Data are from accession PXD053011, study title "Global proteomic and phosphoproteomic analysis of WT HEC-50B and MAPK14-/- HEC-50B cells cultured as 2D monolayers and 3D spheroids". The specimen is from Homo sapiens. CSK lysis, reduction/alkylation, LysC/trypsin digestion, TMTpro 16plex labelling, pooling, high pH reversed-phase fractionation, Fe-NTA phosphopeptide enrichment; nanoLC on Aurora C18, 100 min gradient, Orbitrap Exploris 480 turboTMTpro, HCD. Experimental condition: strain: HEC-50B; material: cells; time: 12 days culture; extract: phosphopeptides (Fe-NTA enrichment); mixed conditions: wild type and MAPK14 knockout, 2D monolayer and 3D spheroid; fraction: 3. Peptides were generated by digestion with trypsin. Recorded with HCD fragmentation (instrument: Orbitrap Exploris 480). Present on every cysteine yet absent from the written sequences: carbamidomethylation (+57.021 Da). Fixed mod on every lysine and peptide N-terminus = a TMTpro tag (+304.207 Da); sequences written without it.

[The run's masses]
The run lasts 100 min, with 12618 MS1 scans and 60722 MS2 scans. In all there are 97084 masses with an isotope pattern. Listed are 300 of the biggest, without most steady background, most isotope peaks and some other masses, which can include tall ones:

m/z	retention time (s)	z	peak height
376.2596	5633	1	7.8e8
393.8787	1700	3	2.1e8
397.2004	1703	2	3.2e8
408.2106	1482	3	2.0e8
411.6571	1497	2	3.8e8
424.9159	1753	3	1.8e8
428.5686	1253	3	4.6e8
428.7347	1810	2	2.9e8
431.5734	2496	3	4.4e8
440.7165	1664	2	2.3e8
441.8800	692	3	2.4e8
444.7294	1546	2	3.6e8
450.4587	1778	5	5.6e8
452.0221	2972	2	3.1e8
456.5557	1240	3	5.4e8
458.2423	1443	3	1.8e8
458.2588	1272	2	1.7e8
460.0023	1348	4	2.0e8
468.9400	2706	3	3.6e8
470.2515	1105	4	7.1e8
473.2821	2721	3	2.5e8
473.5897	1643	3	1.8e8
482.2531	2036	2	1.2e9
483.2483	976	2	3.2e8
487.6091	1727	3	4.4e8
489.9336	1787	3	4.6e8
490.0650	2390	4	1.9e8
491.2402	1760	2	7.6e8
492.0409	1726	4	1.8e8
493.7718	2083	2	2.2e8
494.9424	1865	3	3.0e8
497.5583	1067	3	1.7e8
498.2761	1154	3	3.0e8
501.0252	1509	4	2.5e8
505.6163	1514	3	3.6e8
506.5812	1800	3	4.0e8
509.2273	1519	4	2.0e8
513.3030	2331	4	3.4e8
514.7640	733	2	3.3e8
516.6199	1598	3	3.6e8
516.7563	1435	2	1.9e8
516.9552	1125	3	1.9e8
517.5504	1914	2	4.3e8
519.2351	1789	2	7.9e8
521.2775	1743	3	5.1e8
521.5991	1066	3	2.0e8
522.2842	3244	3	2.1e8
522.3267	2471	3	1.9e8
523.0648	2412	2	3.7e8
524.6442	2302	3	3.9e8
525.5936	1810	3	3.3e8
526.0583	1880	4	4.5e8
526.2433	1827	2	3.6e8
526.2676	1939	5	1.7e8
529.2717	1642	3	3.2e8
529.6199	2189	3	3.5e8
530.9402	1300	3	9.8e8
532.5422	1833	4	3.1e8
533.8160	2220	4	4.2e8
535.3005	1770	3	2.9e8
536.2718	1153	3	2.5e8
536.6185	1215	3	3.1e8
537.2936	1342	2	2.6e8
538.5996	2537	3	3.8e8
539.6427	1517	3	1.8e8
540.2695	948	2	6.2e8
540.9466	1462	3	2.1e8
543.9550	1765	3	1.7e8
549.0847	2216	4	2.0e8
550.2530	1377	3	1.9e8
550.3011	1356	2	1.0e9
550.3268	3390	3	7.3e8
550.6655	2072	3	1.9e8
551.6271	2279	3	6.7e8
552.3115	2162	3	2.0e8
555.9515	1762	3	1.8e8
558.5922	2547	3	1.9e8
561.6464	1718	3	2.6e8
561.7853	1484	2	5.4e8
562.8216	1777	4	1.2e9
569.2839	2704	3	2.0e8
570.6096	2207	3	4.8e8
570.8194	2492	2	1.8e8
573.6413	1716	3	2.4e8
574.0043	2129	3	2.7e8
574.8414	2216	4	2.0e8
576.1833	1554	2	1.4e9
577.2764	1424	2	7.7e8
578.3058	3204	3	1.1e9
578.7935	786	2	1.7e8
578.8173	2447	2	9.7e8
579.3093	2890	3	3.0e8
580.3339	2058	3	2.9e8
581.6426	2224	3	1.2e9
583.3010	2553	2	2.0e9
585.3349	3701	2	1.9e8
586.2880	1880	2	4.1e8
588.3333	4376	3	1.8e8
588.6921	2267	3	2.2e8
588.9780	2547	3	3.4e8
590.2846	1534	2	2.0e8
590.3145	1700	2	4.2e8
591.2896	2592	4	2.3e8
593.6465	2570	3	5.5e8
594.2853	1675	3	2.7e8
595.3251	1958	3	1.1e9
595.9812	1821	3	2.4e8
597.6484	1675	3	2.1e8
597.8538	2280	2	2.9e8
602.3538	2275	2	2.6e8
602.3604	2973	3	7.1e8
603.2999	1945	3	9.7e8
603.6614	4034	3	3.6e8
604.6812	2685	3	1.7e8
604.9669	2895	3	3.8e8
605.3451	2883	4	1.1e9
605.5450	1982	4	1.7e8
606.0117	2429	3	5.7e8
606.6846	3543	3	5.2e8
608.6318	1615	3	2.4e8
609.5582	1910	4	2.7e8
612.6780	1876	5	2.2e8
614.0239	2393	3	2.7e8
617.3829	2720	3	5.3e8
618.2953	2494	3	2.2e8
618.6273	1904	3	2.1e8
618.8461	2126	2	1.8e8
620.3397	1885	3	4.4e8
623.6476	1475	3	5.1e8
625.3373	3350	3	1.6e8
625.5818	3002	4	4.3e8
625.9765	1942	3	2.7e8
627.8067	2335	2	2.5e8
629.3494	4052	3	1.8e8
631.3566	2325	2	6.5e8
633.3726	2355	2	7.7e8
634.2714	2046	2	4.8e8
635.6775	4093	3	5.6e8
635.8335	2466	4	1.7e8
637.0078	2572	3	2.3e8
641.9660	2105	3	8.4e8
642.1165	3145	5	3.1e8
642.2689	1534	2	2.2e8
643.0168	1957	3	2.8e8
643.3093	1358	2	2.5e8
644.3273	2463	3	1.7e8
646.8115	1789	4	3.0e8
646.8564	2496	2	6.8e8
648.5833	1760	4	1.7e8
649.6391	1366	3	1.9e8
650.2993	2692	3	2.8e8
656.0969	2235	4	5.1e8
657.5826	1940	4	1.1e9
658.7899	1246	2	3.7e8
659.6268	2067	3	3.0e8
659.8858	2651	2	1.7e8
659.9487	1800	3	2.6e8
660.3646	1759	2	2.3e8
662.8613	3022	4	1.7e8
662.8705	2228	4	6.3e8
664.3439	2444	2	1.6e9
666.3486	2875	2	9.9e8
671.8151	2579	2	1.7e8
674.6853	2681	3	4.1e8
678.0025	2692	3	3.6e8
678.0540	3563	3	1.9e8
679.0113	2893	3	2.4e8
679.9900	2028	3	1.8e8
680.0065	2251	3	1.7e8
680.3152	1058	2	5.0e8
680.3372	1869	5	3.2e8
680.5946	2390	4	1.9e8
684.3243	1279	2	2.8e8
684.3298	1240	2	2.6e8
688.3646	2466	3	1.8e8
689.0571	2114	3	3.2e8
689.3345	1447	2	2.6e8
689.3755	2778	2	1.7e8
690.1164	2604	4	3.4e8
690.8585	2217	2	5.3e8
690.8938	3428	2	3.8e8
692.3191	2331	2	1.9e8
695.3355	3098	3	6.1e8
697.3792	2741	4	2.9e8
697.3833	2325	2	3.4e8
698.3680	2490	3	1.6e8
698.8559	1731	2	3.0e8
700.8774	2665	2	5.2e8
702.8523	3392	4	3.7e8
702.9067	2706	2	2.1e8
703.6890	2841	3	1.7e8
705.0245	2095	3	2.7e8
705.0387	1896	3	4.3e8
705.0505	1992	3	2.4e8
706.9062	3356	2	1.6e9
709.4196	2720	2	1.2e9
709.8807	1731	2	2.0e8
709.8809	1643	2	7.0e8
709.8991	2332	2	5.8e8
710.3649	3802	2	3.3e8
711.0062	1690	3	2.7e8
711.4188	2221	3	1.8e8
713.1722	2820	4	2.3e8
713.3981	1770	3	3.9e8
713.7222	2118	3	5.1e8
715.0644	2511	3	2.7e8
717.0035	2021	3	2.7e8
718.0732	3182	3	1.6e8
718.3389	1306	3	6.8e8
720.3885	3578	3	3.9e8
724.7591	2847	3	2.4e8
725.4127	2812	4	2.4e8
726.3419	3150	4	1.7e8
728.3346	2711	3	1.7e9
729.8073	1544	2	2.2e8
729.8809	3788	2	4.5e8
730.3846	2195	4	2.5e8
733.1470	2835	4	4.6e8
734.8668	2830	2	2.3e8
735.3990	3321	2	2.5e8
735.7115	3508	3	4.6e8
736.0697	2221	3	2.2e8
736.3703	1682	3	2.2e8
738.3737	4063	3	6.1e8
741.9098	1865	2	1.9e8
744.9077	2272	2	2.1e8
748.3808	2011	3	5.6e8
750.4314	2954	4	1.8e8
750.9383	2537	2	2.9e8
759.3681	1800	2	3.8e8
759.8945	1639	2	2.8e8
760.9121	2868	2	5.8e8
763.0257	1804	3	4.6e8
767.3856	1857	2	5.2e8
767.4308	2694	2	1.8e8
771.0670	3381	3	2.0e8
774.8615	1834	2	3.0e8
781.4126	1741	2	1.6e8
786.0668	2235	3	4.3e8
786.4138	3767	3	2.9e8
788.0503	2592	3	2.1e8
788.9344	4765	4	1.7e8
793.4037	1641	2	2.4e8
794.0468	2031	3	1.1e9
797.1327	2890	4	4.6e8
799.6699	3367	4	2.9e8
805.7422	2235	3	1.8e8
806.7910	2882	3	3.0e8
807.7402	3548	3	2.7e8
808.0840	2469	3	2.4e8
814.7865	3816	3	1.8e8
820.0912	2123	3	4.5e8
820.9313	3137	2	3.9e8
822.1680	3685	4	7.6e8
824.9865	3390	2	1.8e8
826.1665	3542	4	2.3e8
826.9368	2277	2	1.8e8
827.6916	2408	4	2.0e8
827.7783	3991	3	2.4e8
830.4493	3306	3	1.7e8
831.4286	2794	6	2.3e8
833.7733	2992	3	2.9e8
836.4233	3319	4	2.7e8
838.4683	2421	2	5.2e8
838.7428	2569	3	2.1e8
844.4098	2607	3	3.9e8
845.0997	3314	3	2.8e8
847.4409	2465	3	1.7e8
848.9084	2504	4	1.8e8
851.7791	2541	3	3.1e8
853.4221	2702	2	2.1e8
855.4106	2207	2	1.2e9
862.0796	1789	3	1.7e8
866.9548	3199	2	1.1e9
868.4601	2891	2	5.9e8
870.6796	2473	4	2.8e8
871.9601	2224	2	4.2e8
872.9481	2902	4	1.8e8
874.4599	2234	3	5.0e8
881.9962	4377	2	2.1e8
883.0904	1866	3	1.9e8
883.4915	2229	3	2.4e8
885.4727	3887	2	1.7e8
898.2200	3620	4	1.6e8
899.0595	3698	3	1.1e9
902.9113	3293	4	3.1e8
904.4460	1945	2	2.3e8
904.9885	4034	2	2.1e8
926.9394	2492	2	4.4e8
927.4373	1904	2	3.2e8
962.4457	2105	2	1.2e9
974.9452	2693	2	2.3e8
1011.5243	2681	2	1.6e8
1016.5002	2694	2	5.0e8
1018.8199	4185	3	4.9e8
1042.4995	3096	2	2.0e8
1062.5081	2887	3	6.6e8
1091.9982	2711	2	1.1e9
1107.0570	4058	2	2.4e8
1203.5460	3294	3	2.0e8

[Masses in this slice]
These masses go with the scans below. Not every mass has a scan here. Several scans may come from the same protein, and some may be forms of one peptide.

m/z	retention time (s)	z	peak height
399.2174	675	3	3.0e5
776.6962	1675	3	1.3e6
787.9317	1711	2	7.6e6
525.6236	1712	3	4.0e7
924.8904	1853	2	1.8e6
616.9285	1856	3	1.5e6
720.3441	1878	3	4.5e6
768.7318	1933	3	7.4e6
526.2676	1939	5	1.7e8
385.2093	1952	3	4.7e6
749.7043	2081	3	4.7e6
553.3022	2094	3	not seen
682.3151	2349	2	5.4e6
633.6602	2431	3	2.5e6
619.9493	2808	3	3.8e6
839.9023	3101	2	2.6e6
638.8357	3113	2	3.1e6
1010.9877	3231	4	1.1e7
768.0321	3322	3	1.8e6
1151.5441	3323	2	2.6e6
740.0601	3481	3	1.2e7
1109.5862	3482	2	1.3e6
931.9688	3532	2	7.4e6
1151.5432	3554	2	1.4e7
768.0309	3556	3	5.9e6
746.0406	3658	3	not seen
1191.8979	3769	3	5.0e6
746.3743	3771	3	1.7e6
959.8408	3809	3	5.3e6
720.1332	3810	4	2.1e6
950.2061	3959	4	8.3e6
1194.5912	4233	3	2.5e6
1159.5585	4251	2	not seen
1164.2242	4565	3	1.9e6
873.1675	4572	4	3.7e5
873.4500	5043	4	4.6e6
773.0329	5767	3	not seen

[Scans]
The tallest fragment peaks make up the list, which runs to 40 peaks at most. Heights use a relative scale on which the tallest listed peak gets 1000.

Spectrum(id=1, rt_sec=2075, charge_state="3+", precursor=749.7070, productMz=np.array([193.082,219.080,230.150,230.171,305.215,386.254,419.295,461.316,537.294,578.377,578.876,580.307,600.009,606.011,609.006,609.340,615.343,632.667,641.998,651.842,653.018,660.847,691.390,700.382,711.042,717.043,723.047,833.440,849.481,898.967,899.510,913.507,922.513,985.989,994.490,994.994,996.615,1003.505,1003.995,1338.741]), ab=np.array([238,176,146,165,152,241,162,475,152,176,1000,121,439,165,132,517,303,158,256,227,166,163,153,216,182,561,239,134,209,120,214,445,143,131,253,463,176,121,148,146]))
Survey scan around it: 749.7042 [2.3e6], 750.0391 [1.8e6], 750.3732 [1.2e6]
Suggested sequence: RPPKS[+79.9663]PEEEGQMSS
Probability: 90%
Fragment ions: y2 at 193.082, intact tag at 305.215, b1 at 461.316, b5-H3PO4++ at 578.876, parent-H3PO4+++ at 717.043, b10-H3PO4++ at 849.481, b11-H3PO4++ at 913.507

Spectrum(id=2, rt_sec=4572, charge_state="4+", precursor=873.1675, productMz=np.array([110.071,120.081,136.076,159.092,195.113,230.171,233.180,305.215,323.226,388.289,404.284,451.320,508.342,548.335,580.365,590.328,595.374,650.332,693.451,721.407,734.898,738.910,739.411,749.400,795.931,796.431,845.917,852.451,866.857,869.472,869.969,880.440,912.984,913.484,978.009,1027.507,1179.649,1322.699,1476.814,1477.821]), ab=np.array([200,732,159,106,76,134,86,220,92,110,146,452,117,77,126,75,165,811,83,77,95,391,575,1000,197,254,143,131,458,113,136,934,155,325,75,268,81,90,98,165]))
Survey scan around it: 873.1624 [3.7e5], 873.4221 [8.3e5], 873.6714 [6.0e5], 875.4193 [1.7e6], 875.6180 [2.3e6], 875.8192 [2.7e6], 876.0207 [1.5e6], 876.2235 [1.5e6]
Suggested sequence: TEDVMFIS[+79.9663]DNESFNPSLWEEQRK
Probability: 85%
Fragment ions: immonium F at 120.081, immonium W at 159.092, intact tag at 305.215, y1 at 451.320, y6++ at 590.328, b3 at 650.332, a4 at 721.407, y9++ at 738.910, y9++ iso1 at 739.411, b4 at 749.400, y10++ at 795.931, y10++ iso1 at 796.431, a5 at 852.451, y11++ at 869.472, y11++ iso1 at 869.969, b5 at 880.440, y12++ at 912.984, y12++ iso1 at 913.484, b6 at 1027.507, y6 at 1179.649, y9 at 1476.814, y9 iso1 at 1477.821

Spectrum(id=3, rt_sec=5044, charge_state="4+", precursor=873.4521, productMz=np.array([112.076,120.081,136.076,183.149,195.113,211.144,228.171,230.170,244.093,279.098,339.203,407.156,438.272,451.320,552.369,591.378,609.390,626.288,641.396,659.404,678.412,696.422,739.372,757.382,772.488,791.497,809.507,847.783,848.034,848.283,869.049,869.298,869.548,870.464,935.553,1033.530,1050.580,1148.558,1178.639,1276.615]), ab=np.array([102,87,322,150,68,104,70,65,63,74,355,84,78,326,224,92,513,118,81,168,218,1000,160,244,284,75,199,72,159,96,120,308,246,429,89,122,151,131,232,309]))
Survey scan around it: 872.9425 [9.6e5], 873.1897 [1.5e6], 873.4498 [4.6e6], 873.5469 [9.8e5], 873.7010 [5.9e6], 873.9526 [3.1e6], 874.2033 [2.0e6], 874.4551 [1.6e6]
Suggested sequence: S[+79.9663]ATLLYDQPLQVFTGSSSSSDLISGTK
Probability: 85%
Lower-ranked matches: SAT[+79.9663]LLYDQPLQVFTGSSSSSDLISGTK (5%)
Too few site-determining ions to place the modification firmly.
Fragment ions under the best match: immonium F at 120.081, immonium Y at 136.076, int(PL-CO) at 183.149, int(PL) at 211.144, int(DQ) at 244.093, int(YD) at 279.098, int(QPL) at 339.203, int(YDQ) at 407.156, int(PLQV) at 438.272, y1 at 451.320, y2 at 552.369, y3-H2O at 591.378, y3 at 609.390, b3-H2O at 626.288, b4-H3PO4 at 659.404, y4-H2O at 678.412, y4 at 696.422, b4-H2O at 739.372, b4 at 757.382, b5-H3PO4 at 772.488, y5-H2O at 791.497, y5 at 809.507, b5 at 870.464, b6-H3PO4 at 935.553, b6 at 1033.530, b7-H3PO4 at 1050.580, b7 at 1148.558, b8-H3PO4 at 1178.639, b8 at 1276.615

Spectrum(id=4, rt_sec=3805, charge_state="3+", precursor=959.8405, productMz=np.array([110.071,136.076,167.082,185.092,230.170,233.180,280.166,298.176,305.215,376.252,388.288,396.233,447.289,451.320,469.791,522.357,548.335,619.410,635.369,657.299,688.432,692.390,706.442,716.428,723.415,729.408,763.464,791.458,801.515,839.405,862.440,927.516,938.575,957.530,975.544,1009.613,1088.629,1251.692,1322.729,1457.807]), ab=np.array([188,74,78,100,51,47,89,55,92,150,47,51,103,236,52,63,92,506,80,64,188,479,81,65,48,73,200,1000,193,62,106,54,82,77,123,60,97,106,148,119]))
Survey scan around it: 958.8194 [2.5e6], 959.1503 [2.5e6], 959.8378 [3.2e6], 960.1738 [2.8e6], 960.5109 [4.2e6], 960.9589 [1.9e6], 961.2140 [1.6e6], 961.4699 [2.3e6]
Suggested sequence: AATSGVPSIYAPSTYAHLS[+79.9663]PAK
Probability: 99%
Fragment ions: immonium H at 110.071, immonium Y at 136.076, int(PS-H2O) at 167.082, int(PS) at 185.092, int(PSI-H2O) at 280.166, int(PSI) at 298.176, intact tag at 305.215, b1 at 376.252, b2 at 447.289, y1 at 451.320, y6-H3PO4++ at 469.791, y2 at 522.357, b3 at 548.335, y3 at 619.410, b4 at 635.369, int(PSTYAH) at 657.299, y4-H3PO4 at 688.432, b5 at 692.390, y11-H3PO4++ at 729.408, a6 at 763.464, b6 at 791.458, y5-H3PO4 at 801.515, y6-H3PO4 at 938.575, b8-H2O at 957.530, b8 at 975.544, y7-H3PO4 at 1009.613, b9 at 1088.629, b10 at 1251.692, b11 at 1322.729, y11-H3PO4 at 1457.807

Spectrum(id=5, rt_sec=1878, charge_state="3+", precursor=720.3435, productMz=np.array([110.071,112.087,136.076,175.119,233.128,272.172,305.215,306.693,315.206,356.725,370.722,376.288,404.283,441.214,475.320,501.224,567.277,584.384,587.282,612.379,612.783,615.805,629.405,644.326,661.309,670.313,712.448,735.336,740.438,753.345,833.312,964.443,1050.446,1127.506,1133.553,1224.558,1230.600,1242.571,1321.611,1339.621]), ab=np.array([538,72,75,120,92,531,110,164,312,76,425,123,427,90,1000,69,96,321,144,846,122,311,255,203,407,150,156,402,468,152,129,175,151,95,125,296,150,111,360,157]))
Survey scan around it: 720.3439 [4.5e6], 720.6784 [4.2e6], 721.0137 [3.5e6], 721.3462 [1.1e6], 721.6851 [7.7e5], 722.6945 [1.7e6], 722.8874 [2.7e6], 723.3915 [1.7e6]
Suggested sequence: VAHQPPYTQPHCS[+79.9663]PR
Probability: 99%
Fragment ions: immonium H at 110.071, immonium R-NH3 at 112.087, immonium Y at 136.076, y1 at 175.119, y2 at 272.172, intact tag at 305.215, b3++ at 306.693, b4++ at 370.722, a1 at 376.288, b1 at 404.283, b2 at 475.320, y4-H3PO4 at 501.224, a3 at 584.384, int(PPYTQ) at 587.282, b3 at 612.379, y10-H3PO4++ at 612.783, y11-H3PO4++ at 661.309, y6-H3PO4 at 735.336, b4 at 740.438, y6 at 833.312, y8-H3PO4 at 964.443, y9-H3PO4 at 1127.506, y10-H3PO4 at 1224.558, y11-H3PO4 at 1321.611

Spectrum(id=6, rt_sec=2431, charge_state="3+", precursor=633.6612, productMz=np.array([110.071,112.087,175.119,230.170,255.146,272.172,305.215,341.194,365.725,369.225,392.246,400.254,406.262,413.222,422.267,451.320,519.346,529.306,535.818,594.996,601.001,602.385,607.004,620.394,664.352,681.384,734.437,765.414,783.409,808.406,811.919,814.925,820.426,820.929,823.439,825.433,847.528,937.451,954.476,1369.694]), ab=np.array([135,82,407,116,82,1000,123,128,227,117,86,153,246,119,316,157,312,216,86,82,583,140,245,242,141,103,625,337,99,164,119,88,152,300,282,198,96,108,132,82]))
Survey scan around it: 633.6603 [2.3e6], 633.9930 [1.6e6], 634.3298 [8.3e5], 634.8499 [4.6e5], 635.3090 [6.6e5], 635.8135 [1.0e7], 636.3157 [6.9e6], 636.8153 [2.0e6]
Suggested sequence: TITNLEGSPSRS[+79.9663]PR
Probability: 90%
Lower-ranked matches: TITNLEGSPS[+79.9663]RSPR (5%)
Too few site-determining ions to place the modification firmly.
Fragment ions under the best match: immonium R-NH3 at 112.087, y1 at 175.119, y2-NH3 at 255.146, y2 at 272.172, intact tag at 305.215, y3-H3PO4 at 341.194, b1 at 406.262, y8-H3PO4++ at 413.222, b2 at 519.346, parent-H3PO4+++ at 601.001, b3-H2O at 602.385, b3 at 620.394, y6-H3PO4 at 681.384, b4 at 734.437, b12-H3PO4++ at 765.414, y8-H3PO4 at 825.433, b5 at 847.528, y9-H3PO4 at 954.476

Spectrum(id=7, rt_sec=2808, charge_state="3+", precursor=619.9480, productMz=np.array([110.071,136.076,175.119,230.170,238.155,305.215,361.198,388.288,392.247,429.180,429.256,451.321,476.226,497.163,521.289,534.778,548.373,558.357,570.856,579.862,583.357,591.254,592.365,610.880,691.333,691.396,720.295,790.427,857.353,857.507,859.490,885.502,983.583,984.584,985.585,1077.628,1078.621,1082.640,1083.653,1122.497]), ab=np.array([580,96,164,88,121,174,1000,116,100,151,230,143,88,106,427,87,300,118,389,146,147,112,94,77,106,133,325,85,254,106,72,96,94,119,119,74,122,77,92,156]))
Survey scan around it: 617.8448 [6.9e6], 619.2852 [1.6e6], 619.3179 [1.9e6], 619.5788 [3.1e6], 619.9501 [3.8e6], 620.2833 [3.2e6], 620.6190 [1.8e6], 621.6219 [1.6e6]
Suggested sequence: SEVTS[+79.9663]LHEDDWR
Probability: 60%
Lower-ranked matches: SEVT[+79.9663]SLHEDDWR (40%)
Too few site-determining ions to place the modification firmly.
Fragment ions under the best match: immonium H at 110.071, y1 at 175.119, intact tag at 305.215, y2 at 361.198, b1 at 392.247, y6++ at 429.180, y3 at 476.226, int(EVTS[+79.9663]) at 497.163, b2 at 521.289, y4 at 591.254, a3 at 592.365, y5 at 720.295, b5-H3PO4 at 790.427, y6 at 857.353

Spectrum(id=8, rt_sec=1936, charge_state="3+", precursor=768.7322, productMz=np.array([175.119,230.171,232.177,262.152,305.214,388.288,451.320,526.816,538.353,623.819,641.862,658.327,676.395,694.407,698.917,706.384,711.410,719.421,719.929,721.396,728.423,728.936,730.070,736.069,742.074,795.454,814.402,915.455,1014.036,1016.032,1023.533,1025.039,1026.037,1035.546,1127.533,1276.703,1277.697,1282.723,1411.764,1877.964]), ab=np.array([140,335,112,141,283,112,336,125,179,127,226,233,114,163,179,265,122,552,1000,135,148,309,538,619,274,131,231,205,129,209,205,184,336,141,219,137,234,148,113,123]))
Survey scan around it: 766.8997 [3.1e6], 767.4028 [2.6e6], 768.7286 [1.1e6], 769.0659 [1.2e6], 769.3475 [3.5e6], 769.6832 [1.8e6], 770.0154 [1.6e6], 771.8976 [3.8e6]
Suggested sequence: KGEETEETSS[+79.9663]SK
Probability: 65%
Lower-ranked matches: KGEETEETS[+79.9663]SSK (30%)
Too few site-determining ions to place the modification firmly.
Fragment ions under the best match: intact tag at 305.214, y1 at 451.320, b4++ at 526.816, y2 at 538.353, b6++ at 641.862, y4-H3PO4 at 694.407, b7++ at 706.384, parent-H3PO4+++ at 736.069, y5-H3PO4 at 795.454, b6 at 1282.723, b7 at 1411.764

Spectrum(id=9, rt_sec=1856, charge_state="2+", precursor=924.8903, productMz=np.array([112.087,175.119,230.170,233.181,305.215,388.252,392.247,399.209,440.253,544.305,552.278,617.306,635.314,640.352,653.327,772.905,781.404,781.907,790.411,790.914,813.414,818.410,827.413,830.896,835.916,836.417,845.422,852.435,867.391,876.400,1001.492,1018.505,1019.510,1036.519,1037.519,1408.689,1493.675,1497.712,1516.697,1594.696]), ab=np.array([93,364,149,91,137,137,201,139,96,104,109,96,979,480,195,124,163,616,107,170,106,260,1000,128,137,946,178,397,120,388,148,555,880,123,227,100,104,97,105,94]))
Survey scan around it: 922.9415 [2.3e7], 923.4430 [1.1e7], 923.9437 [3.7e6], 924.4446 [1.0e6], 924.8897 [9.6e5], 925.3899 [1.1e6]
Suggested sequence: SCT[+79.9663]PS[+79.9663]PDQISHR
Probability: 99%
Fragment ions: immonium R-NH3 at 112.087, y1 at 175.119, intact tag at 305.215, b1 at 392.247, y3 at 399.209, b2 at 552.278, b3-H3PO4 at 635.314, y5 at 640.352, y7 at 852.435, y9-H3PO4 at 1018.505

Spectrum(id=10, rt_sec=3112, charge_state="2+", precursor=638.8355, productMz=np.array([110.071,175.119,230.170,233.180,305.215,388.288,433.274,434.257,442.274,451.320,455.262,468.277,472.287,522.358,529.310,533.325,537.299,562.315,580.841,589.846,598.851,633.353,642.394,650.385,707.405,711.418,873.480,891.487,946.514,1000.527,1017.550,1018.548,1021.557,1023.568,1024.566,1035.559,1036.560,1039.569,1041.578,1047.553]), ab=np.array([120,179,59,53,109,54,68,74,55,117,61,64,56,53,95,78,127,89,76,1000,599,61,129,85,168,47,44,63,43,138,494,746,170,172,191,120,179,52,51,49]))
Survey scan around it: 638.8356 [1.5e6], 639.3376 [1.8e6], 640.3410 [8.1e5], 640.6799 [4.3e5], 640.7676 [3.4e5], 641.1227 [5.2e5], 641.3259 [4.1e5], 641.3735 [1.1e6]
Suggested sequence: YS[+79.9663]LGPSLR
Probability: 99%
Fragment ions: y1 at 175.119, intact tag at 305.215, y4-NH3 at 455.262, b1 at 468.277, y4 at 472.287, y5 at 529.310, b2-H3PO4 at 537.299, parent-H3PO4++ at 589.846, y6 at 642.394, b3-H3PO4 at 650.385, b4-H3PO4 at 707.405, y7-H3PO4 at 711.418, b6-H3PO4 at 891.487

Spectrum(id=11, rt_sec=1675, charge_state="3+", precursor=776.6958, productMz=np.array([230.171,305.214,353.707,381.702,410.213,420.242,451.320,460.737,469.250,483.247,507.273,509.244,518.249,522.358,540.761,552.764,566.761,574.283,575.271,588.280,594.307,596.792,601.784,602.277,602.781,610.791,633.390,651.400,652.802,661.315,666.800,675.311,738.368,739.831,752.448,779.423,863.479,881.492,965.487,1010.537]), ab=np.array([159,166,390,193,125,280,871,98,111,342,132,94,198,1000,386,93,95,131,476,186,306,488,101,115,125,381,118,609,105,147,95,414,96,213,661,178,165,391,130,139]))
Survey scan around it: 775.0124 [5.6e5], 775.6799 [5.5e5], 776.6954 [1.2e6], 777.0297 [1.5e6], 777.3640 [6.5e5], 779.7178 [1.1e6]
Suggested sequence: TS[+79.9663]SMLEVDDEGGRMFLR picked at isotope +1
Probability: 15%
Lower-ranked matches: TSS[+79.9663]MLEVDDEGGRMFLR picked at isotope +1 (15%); T[+79.9663]SSMLEVDDEGGRMFLR picked at isotope +1 (10%)
Too few site-determining ions to place the modification firmly.
Fragment ions under the best match: intact tag at 305.214, y6-NH3++ at 381.702, y7-NH3++ at 410.213, y8++ at 483.247, y9++ at 540.761, y6 at 779.423, y8 at 965.487

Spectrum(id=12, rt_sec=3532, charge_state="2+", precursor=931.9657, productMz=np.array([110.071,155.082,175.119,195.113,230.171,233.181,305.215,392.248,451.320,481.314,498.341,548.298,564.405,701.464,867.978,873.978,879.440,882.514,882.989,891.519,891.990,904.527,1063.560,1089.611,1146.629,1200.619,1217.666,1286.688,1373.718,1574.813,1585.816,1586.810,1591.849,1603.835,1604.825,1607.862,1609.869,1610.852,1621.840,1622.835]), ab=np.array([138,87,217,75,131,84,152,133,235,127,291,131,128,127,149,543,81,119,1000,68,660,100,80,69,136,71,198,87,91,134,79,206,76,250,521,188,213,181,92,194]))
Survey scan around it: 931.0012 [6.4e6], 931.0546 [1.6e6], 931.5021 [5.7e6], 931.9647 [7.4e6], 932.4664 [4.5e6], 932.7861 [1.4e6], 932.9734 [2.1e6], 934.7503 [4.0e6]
Suggested sequence: SSS[+79.9663]AGGQGSYVPLLR
Probability: 80%
Lower-ranked matches: SS[+79.9663]SAGGQGSYVPLLR (10%)
Too few site-determining ions to place the modification firmly.
Fragment ions under the best match: y1 at 175.119, intact tag at 305.215, b1 at 392.248, y4-NH3 at 481.314, y4 at 498.341, b3-H3PO4 at 548.298, parent-H3PO4++ at 882.989, y8 at 904.527, y10 at 1089.611, y11 at 1146.629, y12 at 1217.666, y13-H3PO4 at 1286.688, y14-H3PO4 at 1373.718

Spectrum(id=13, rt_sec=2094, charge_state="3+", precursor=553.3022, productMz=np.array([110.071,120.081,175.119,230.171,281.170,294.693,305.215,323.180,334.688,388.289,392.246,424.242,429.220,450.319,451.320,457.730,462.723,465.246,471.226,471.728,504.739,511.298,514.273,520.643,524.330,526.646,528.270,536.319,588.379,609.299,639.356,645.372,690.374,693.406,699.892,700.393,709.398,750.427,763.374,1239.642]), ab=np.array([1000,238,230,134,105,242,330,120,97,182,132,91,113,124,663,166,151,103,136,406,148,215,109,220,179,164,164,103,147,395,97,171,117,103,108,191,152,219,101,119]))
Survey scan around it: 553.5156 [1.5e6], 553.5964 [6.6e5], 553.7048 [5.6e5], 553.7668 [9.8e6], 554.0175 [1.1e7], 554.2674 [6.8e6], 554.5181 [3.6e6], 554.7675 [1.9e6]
Suggested sequence: none found

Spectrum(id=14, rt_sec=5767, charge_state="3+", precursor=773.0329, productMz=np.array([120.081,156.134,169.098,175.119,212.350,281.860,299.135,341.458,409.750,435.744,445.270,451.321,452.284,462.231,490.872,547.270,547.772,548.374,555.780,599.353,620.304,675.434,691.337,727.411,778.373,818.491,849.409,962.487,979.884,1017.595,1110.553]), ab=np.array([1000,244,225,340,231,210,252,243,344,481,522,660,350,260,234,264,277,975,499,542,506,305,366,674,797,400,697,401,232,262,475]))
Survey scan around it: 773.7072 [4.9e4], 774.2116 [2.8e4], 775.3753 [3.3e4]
Suggested sequence: FFQGS[+79.9663]QEFLASASASAER
Probability: 99%
Fragment ions: immonium F at 120.081, y1 at 175.119, b1 at 452.284, y4 at 462.231, b2 at 599.353, y6 at 620.304, y7 at 691.337, b3 at 727.411, y8 at 778.373, y9 at 849.409, y10 at 962.487, b7-H3PO4 at 1110.553

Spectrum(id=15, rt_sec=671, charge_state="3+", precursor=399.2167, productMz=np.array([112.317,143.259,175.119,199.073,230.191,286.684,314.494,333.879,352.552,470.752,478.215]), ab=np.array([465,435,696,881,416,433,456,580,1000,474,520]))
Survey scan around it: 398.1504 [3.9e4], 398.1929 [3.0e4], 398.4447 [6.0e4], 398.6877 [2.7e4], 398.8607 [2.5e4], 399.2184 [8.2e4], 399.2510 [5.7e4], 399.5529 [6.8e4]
Suggested sequence: unknown

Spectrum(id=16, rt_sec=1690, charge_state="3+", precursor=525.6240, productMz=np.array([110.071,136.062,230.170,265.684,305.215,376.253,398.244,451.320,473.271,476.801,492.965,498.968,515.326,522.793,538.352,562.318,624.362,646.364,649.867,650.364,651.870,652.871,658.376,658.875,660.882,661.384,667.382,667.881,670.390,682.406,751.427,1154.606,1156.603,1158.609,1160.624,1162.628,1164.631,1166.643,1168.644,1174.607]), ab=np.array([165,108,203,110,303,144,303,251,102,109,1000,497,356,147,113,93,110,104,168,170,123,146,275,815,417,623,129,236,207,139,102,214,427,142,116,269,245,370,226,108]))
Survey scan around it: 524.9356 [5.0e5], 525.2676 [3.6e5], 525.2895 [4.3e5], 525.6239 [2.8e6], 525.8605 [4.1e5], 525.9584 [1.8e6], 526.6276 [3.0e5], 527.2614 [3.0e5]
Suggested sequence: ARPPS[+79.9663]GSSK
Probability: 99%
Fragment ions: intact tag at 305.215, b1 at 376.253, b5-H3PO4++ at 398.244, y1 at 451.320, y7-H3PO4++ at 473.271, parent-H3PO4+++ at 492.965, b2-NH3 at 515.326, y2 at 538.352, y4 at 682.406, y5-H3PO4 at 751.427

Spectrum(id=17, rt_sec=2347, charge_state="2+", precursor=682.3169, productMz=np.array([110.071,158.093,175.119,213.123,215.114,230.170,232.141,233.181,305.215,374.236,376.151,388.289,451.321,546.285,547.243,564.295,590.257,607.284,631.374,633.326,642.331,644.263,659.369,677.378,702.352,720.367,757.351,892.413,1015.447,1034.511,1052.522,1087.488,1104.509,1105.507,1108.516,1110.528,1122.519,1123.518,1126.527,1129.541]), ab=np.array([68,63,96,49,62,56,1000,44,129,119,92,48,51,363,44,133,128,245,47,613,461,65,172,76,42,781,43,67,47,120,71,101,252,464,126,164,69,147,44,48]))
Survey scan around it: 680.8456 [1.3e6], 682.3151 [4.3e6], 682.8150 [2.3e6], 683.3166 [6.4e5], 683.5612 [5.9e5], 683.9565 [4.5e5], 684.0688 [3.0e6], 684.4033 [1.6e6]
Suggested sequence: S[+79.9663]GDLPYDGR
Probability: 99%
Fragment ions: y1-NH3 at 158.093, y1 at 175.119, y2-NH3 at 215.114, y2 at 232.141, intact tag at 305.215, int(PYD) at 376.151, b3-H3PO4 at 546.285, y5-NH3 at 590.257, y5 at 607.284, parent-H3PO4++ at 633.326, b3 at 644.263, b4-H3PO4 at 659.369, y6-H2O at 702.352, y6 at 720.367, b4 at 757.351, y8 at 892.413, b7-H3PO4 at 1034.511

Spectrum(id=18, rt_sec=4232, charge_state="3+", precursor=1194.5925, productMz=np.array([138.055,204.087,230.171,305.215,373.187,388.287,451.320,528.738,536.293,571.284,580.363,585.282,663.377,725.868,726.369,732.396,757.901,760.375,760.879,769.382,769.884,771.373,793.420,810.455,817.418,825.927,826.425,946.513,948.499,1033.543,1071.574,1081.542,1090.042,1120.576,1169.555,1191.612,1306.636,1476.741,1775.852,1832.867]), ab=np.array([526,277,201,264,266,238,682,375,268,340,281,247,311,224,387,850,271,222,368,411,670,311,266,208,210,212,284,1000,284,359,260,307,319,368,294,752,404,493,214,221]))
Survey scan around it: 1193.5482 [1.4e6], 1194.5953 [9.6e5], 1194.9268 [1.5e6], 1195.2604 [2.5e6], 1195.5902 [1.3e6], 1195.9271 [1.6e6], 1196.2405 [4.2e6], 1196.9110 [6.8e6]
Suggested sequence: IRQEDENFNSLLQNGDILNSS[+79.9663]TEEK
Probability: 55%
Lower-ranked matches: IRQEDENFNSLLQNGDILNS[+79.9663]STEEK (35%)
Too few site-determining ions to place the modification firmly.
Fragment ions under the best match: intact tag at 305.215, y1 at 451.320, y2 at 580.363, b9++ at 725.868, b9++ iso1 at 726.369, b10++ at 769.382, b10++ iso1 at 769.884, y4-NH3 at 793.420, y4 at 810.455, b11-NH3++ at 817.418, b11++ at 825.927, b11++ iso1 at 826.425

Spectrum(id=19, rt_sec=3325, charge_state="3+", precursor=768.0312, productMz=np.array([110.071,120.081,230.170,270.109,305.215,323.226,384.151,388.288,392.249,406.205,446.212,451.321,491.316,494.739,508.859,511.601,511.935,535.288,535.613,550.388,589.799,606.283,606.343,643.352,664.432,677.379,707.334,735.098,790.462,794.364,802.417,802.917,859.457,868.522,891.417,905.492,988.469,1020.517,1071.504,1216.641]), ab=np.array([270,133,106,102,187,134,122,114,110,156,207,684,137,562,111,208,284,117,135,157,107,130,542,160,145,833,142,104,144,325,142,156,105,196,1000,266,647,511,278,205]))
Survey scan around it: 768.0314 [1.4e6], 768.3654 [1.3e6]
Suggested sequence: SVDALDDLT[+79.9663]PPSTAESGSR
Probability: 99%
Fragment ions: intact tag at 305.215, b1 at 392.249, y4 at 406.205, y9++ at 446.212, b2 at 491.316, y10++ at 494.739, y6 at 606.283, b3 at 606.343, b4 at 677.379, y7 at 707.334, b5 at 790.462, y8 at 794.364, y9 at 891.417, b6 at 905.492, y10 at 988.469, b7 at 1020.517, y11-H3PO4 at 1071.504, b9-H3PO4 at 1216.641

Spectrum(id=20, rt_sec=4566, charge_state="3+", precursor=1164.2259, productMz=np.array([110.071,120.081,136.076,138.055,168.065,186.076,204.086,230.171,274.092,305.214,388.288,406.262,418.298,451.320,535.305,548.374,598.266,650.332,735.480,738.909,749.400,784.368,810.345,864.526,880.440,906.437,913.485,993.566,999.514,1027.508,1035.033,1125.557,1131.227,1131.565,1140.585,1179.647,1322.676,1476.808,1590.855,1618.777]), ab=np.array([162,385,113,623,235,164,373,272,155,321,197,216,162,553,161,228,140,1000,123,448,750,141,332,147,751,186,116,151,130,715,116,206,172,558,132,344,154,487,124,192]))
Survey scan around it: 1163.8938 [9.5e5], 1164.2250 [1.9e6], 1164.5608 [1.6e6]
Suggested sequence: TEDVMFIS[+79.9663]DNESFNPSLWEEQRK picked at isotope +1
Probability: 75%
Lower-ranked matches: TEDVMFISDNES[+79.9663]FNPSLWEEQRK picked at isotope +1 (20%)
Too few site-determining ions to place the modification firmly.
Fragment ions under the best match: immonium F at 120.081, intact tag at 305.214, b1 at 406.262, y1 at 451.320, b2 at 535.305, b3 at 650.332, y3 at 735.480, y9++ at 738.909, b4 at 749.400, y4 at 864.526, b5 at 880.440, y5 at 993.566, a6 at 999.514, b6 at 1027.508, parent-H3PO4+++ at 1131.227, parent-H3PO4+++ iso1 at 1131.565, b7 at 1140.585, y6 at 1179.647, y9 at 1476.808, y10 at 1590.855

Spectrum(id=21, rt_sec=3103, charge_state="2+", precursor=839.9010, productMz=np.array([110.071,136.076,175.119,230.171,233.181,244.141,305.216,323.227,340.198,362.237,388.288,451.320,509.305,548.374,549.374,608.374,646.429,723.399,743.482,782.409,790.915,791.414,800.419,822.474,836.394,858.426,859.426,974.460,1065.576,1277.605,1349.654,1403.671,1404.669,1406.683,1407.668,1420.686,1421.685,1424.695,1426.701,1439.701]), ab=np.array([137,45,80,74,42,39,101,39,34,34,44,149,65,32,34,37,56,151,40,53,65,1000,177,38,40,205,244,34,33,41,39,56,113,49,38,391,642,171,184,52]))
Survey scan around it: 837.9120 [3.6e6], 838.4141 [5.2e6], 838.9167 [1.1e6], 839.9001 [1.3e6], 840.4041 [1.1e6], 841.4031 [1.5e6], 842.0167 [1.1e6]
Suggested sequence: GFVDVQNCIS[+79.9663]R
Probability: 99%
Fragment ions: y1 at 175.119, y2-H3PO4 at 244.141, intact tag at 305.216, b1 at 362.237, b2 at 509.305, b3 at 608.374, b4 at 723.399, parent-H3PO4++ at 790.915, b5 at 822.474, y7-H3PO4 at 858.426

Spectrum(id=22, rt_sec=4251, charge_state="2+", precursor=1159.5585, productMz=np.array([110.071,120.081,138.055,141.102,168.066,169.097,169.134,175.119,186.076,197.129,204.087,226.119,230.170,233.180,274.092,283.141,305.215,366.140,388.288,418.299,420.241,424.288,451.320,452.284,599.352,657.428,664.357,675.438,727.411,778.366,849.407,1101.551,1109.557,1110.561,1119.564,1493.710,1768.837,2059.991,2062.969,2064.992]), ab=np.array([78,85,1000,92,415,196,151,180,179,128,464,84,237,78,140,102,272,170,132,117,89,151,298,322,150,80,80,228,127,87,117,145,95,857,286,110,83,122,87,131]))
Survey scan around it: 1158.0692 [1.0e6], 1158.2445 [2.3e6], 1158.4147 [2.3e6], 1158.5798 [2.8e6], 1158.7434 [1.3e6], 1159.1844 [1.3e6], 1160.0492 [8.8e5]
Suggested sequence: FFQGS[+79.9663]QEFLASASASAER picked at isotope +1
Probability: 80%
Fragment ions: immonium F at 120.081, y1 at 175.119, intact tag at 305.215, a1 at 424.288, b1 at 452.284, b2 at 599.352, b3 at 727.411, y8 at 778.366, y9 at 849.407, y11 at 1109.557, b7-H3PO4 at 1110.561

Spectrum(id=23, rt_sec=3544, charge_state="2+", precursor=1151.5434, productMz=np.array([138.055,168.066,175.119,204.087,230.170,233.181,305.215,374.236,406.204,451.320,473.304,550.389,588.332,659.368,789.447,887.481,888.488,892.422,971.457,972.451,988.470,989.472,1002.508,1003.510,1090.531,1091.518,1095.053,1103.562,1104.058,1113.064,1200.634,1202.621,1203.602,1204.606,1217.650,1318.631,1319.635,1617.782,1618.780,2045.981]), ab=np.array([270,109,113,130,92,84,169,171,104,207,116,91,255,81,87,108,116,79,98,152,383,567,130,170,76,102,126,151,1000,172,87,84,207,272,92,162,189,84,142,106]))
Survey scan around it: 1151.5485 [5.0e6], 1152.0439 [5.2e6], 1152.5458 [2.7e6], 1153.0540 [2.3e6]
Suggested sequence: S[+79.9663]VDALDDLTPPSTAESGSR
Probability: 90%
Fragment ions: y1 at 175.119, intact tag at 305.215, y4 at 406.204, b2-H3PO4 at 473.304, b3-H3PO4 at 588.332, b4-H3PO4 at 659.368, b6-H3PO4 at 887.481, b6-H3PO4 iso1 at 888.488, y10-NH3 at 971.457, y10 at 988.470, b7-H3PO4 at 1002.508, y12 at 1202.621

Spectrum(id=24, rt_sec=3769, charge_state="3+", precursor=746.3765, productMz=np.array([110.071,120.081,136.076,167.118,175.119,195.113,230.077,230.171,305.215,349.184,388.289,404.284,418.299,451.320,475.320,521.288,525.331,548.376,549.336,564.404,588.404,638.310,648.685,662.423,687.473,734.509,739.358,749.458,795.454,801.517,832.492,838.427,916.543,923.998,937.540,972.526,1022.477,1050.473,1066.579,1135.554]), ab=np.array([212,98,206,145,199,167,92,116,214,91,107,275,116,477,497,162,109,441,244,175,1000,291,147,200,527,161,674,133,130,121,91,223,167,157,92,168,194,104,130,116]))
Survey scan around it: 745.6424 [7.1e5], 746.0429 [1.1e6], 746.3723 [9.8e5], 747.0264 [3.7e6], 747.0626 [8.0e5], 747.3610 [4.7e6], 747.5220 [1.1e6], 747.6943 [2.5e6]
Suggested sequence: VALVNDSLS[+79.9663]DVTSTTSSR picked at isotope +1
Probability: 90%
Lower-ranked matches: VALVNDS[+79.9663]LSDVTSTTSSR picked at isotope +1 (10%)
Too few site-determining ions to place the modification firmly.
Fragment ions under the best match: y1 at 175.119, int(ND) at 230.077, intact tag at 305.215, y3 at 349.184, b1 at 404.284, b2 at 475.320, b3 at 588.404, y6 at 638.310, b4 at 687.473, y7 at 739.358, b5 at 801.517, y8 at 838.427, b6 at 916.543, y10-H3PO4 at 1022.477, y11-H3PO4 at 1135.554

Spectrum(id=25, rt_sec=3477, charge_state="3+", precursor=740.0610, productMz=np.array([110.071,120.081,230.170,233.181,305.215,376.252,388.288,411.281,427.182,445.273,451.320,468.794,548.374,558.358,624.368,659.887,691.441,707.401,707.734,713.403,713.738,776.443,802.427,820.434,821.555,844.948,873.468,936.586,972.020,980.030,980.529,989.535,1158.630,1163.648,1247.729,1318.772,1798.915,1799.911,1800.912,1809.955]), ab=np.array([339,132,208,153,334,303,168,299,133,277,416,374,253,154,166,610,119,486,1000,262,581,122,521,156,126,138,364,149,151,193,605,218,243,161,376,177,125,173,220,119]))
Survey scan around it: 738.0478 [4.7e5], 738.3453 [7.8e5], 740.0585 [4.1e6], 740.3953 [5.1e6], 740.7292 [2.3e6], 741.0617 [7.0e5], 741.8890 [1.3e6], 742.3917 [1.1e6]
Suggested sequence: AS[+79.9663]LEDAPVDDLTRK
Probability: 99%
Fragment ions: intact tag at 305.215, b1 at 376.252, y4++ at 411.281, int(PVDD) at 427.182, b2-H3PO4 at 445.273, y1 at 451.320, y5++ at 468.794, b3-H3PO4 at 558.358, y8++ at 624.368, y9++ at 659.887, y3-NH3 at 691.441, parent-H3PO4+++ at 707.401, parent-H3PO4+++ iso1 at 707.734, b5-H3PO4 at 802.427, y4 at 821.555, b6-H3PO4 at 873.468, y5 at 936.586, y8 at 1247.729, y9 at 1318.772

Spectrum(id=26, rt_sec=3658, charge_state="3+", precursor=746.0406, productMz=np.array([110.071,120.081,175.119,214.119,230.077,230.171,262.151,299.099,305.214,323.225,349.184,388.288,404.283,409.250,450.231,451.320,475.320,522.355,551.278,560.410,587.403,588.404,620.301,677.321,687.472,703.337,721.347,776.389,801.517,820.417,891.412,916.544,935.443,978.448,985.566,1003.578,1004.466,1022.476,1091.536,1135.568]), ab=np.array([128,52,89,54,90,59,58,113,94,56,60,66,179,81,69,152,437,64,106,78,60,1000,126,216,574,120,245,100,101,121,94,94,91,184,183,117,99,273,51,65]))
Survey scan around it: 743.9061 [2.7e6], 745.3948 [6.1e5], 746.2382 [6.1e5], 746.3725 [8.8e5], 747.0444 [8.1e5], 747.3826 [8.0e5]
Suggested sequence: VALVNDSLSDVTS[+79.9663]TTSSR
Probability: 90%
Fragment ions: y1 at 175.119, int(VN) at 214.119, int(ND) at 230.077, y2 at 262.151, intact tag at 305.214, y3 at 349.184, b1 at 404.283, y4 at 450.231, b2 at 475.320, y5 at 551.278, a3 at 560.410, b3 at 588.404, y6-H3PO4 at 620.301, b4 at 687.472, y7-H3PO4 at 721.347, b5 at 801.517, y8-H3PO4 at 820.417, b6 at 916.544, y9-H3PO4 at 935.443, b7-H2O at 985.566, b7 at 1003.578, y10-H3PO4 at 1022.476, y11-H3PO4 at 1135.568

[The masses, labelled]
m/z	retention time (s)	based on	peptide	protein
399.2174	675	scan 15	unknown	-
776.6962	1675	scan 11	TS[+79.9663]SMLEVDDEGGRMFLR picked at isotope +1 (only a guess)	ITPR3, if the peptide is right
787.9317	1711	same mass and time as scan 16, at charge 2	ARPPS[+79.9663]GSSK	ZC3HAV1
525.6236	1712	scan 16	ARPPS[+79.9663]GSSK	ZC3HAV1
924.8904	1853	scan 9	SCT[+79.9663]PS[+79.9663]PDQISHR	ZC3HAV1
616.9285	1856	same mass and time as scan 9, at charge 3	SCT[+79.9663]PS[+79.9663]PDQISHR	ZC3HAV1
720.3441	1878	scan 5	VAHQPPYTQPHCS[+79.9663]PR	ERBIN
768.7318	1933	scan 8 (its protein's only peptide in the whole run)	KGEETEETSS[+79.9663]SK (site uncertain)	CFDP1 (rests on one peptide)
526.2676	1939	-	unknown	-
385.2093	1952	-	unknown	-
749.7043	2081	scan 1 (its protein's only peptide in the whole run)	RPPKS[+79.9663]PEEEGQMSS	SRSF8 (rests on one peptide)
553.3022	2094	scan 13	unknown	-
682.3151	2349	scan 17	S[+79.9663]GDLPYDGR	LSR
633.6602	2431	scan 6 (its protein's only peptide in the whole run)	TITNLEGSPSRS[+79.9663]PR (site uncertain)	ERC2 (rests on one peptide)
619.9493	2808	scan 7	SEVTS[+79.9663]LHEDDWR (site uncertain)	LSR
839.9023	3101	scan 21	GFVDVQNCIS[+79.9663]R	ITPR3
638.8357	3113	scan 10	YS[+79.9663]LGPSLR	ITPR3
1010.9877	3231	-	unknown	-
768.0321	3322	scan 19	SVDALDDLT[+79.9663]PPSTAESGSR	LSR
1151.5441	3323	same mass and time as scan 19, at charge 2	SVDALDDLT[+79.9663]PPSTAESGSR	LSR
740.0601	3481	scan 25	AS[+79.9663]LEDAPVDDLTRK	ZC3HAV1
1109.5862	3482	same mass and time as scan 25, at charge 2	AS[+79.9663]LEDAPVDDLTRK	ZC3HAV1
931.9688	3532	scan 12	SSS[+79.9663]AGGQGSYVPLLR (site uncertain)	LSR
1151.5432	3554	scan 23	S[+79.9663]VDALDDLTPPSTAESGSR	LSR
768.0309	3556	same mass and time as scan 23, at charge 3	S[+79.9663]VDALDDLTPPSTAESGSR	LSR
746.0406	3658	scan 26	VALVNDSLSDVTS[+79.9663]TTSSR	ZC3HAV1
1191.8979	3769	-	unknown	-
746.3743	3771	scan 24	VALVNDSLS[+79.9663]DVTSTTSSR picked at isotope +1 (site uncertain)	ZC3HAV1
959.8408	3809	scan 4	AATSGVPSIYAPSTYAHLS[+79.9663]PAK	LSR
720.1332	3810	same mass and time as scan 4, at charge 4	AATSGVPSIYAPSTYAHLS[+79.9663]PAK	LSR
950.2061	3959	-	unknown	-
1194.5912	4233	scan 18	IRQEDENFNSLLQNGDILNSS[+79.9663]TEEK (site uncertain)	ERBIN
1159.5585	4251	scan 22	FFQGS[+79.9663]QEFLASASASAER picked at isotope +1 (uncertain)	ZC3HAV1, if the peptide is right
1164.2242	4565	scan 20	TEDVMFIS[+79.9663]DNESFNPSLWEEQRK picked at isotope +1 (site uncertain)	ERBIN
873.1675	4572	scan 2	TEDVMFIS[+79.9663]DNESFNPSLWEEQRK	ERBIN
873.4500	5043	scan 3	S[+79.9663]ATLLYDQPLQVFTGSSSSSDLISGTK (site uncertain)	ERBIN
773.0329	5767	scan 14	FFQGS[+79.9663]QEFLASASASAER	ZC3HAV1

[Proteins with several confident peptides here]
- Scans 2, 3, 5, 18 and 20: 4 peptides of Erbin (ERBIN, Q96RT1). These scans cover residues 433-455, 695-719, 915-941 and 1298-1312 of its 1412 residues.
- Scans 4, 7, 12, 17, 19 and 23: 5 peptides of Lipolysis-stimulated lipoprotein receptor (LSR, Q86X29). These scans cover residues 314-335, 363-377, 432-443, 493-511 and 581-589 of its 649 residues.
- Scans 9, 14, 16, 24, 25 and 26: 5 peptides of Zinc finger CCCH-type antiviral protein 1 (ZC3HAV1, Q7Z2W4). These scans cover residues 253-296, 306-314 and 486-503 of its 902 residues. Scan 22 may belong here too.
- Scans 10 and 21: 2 peptides of Inositol 1,4,5-trisphosphate-gated calcium channel ITPR3 (ITPR3, Q14573). These scans cover residues 1842-1849 and 2661-2671 of its 2671 residues. Scan 11 may belong here too.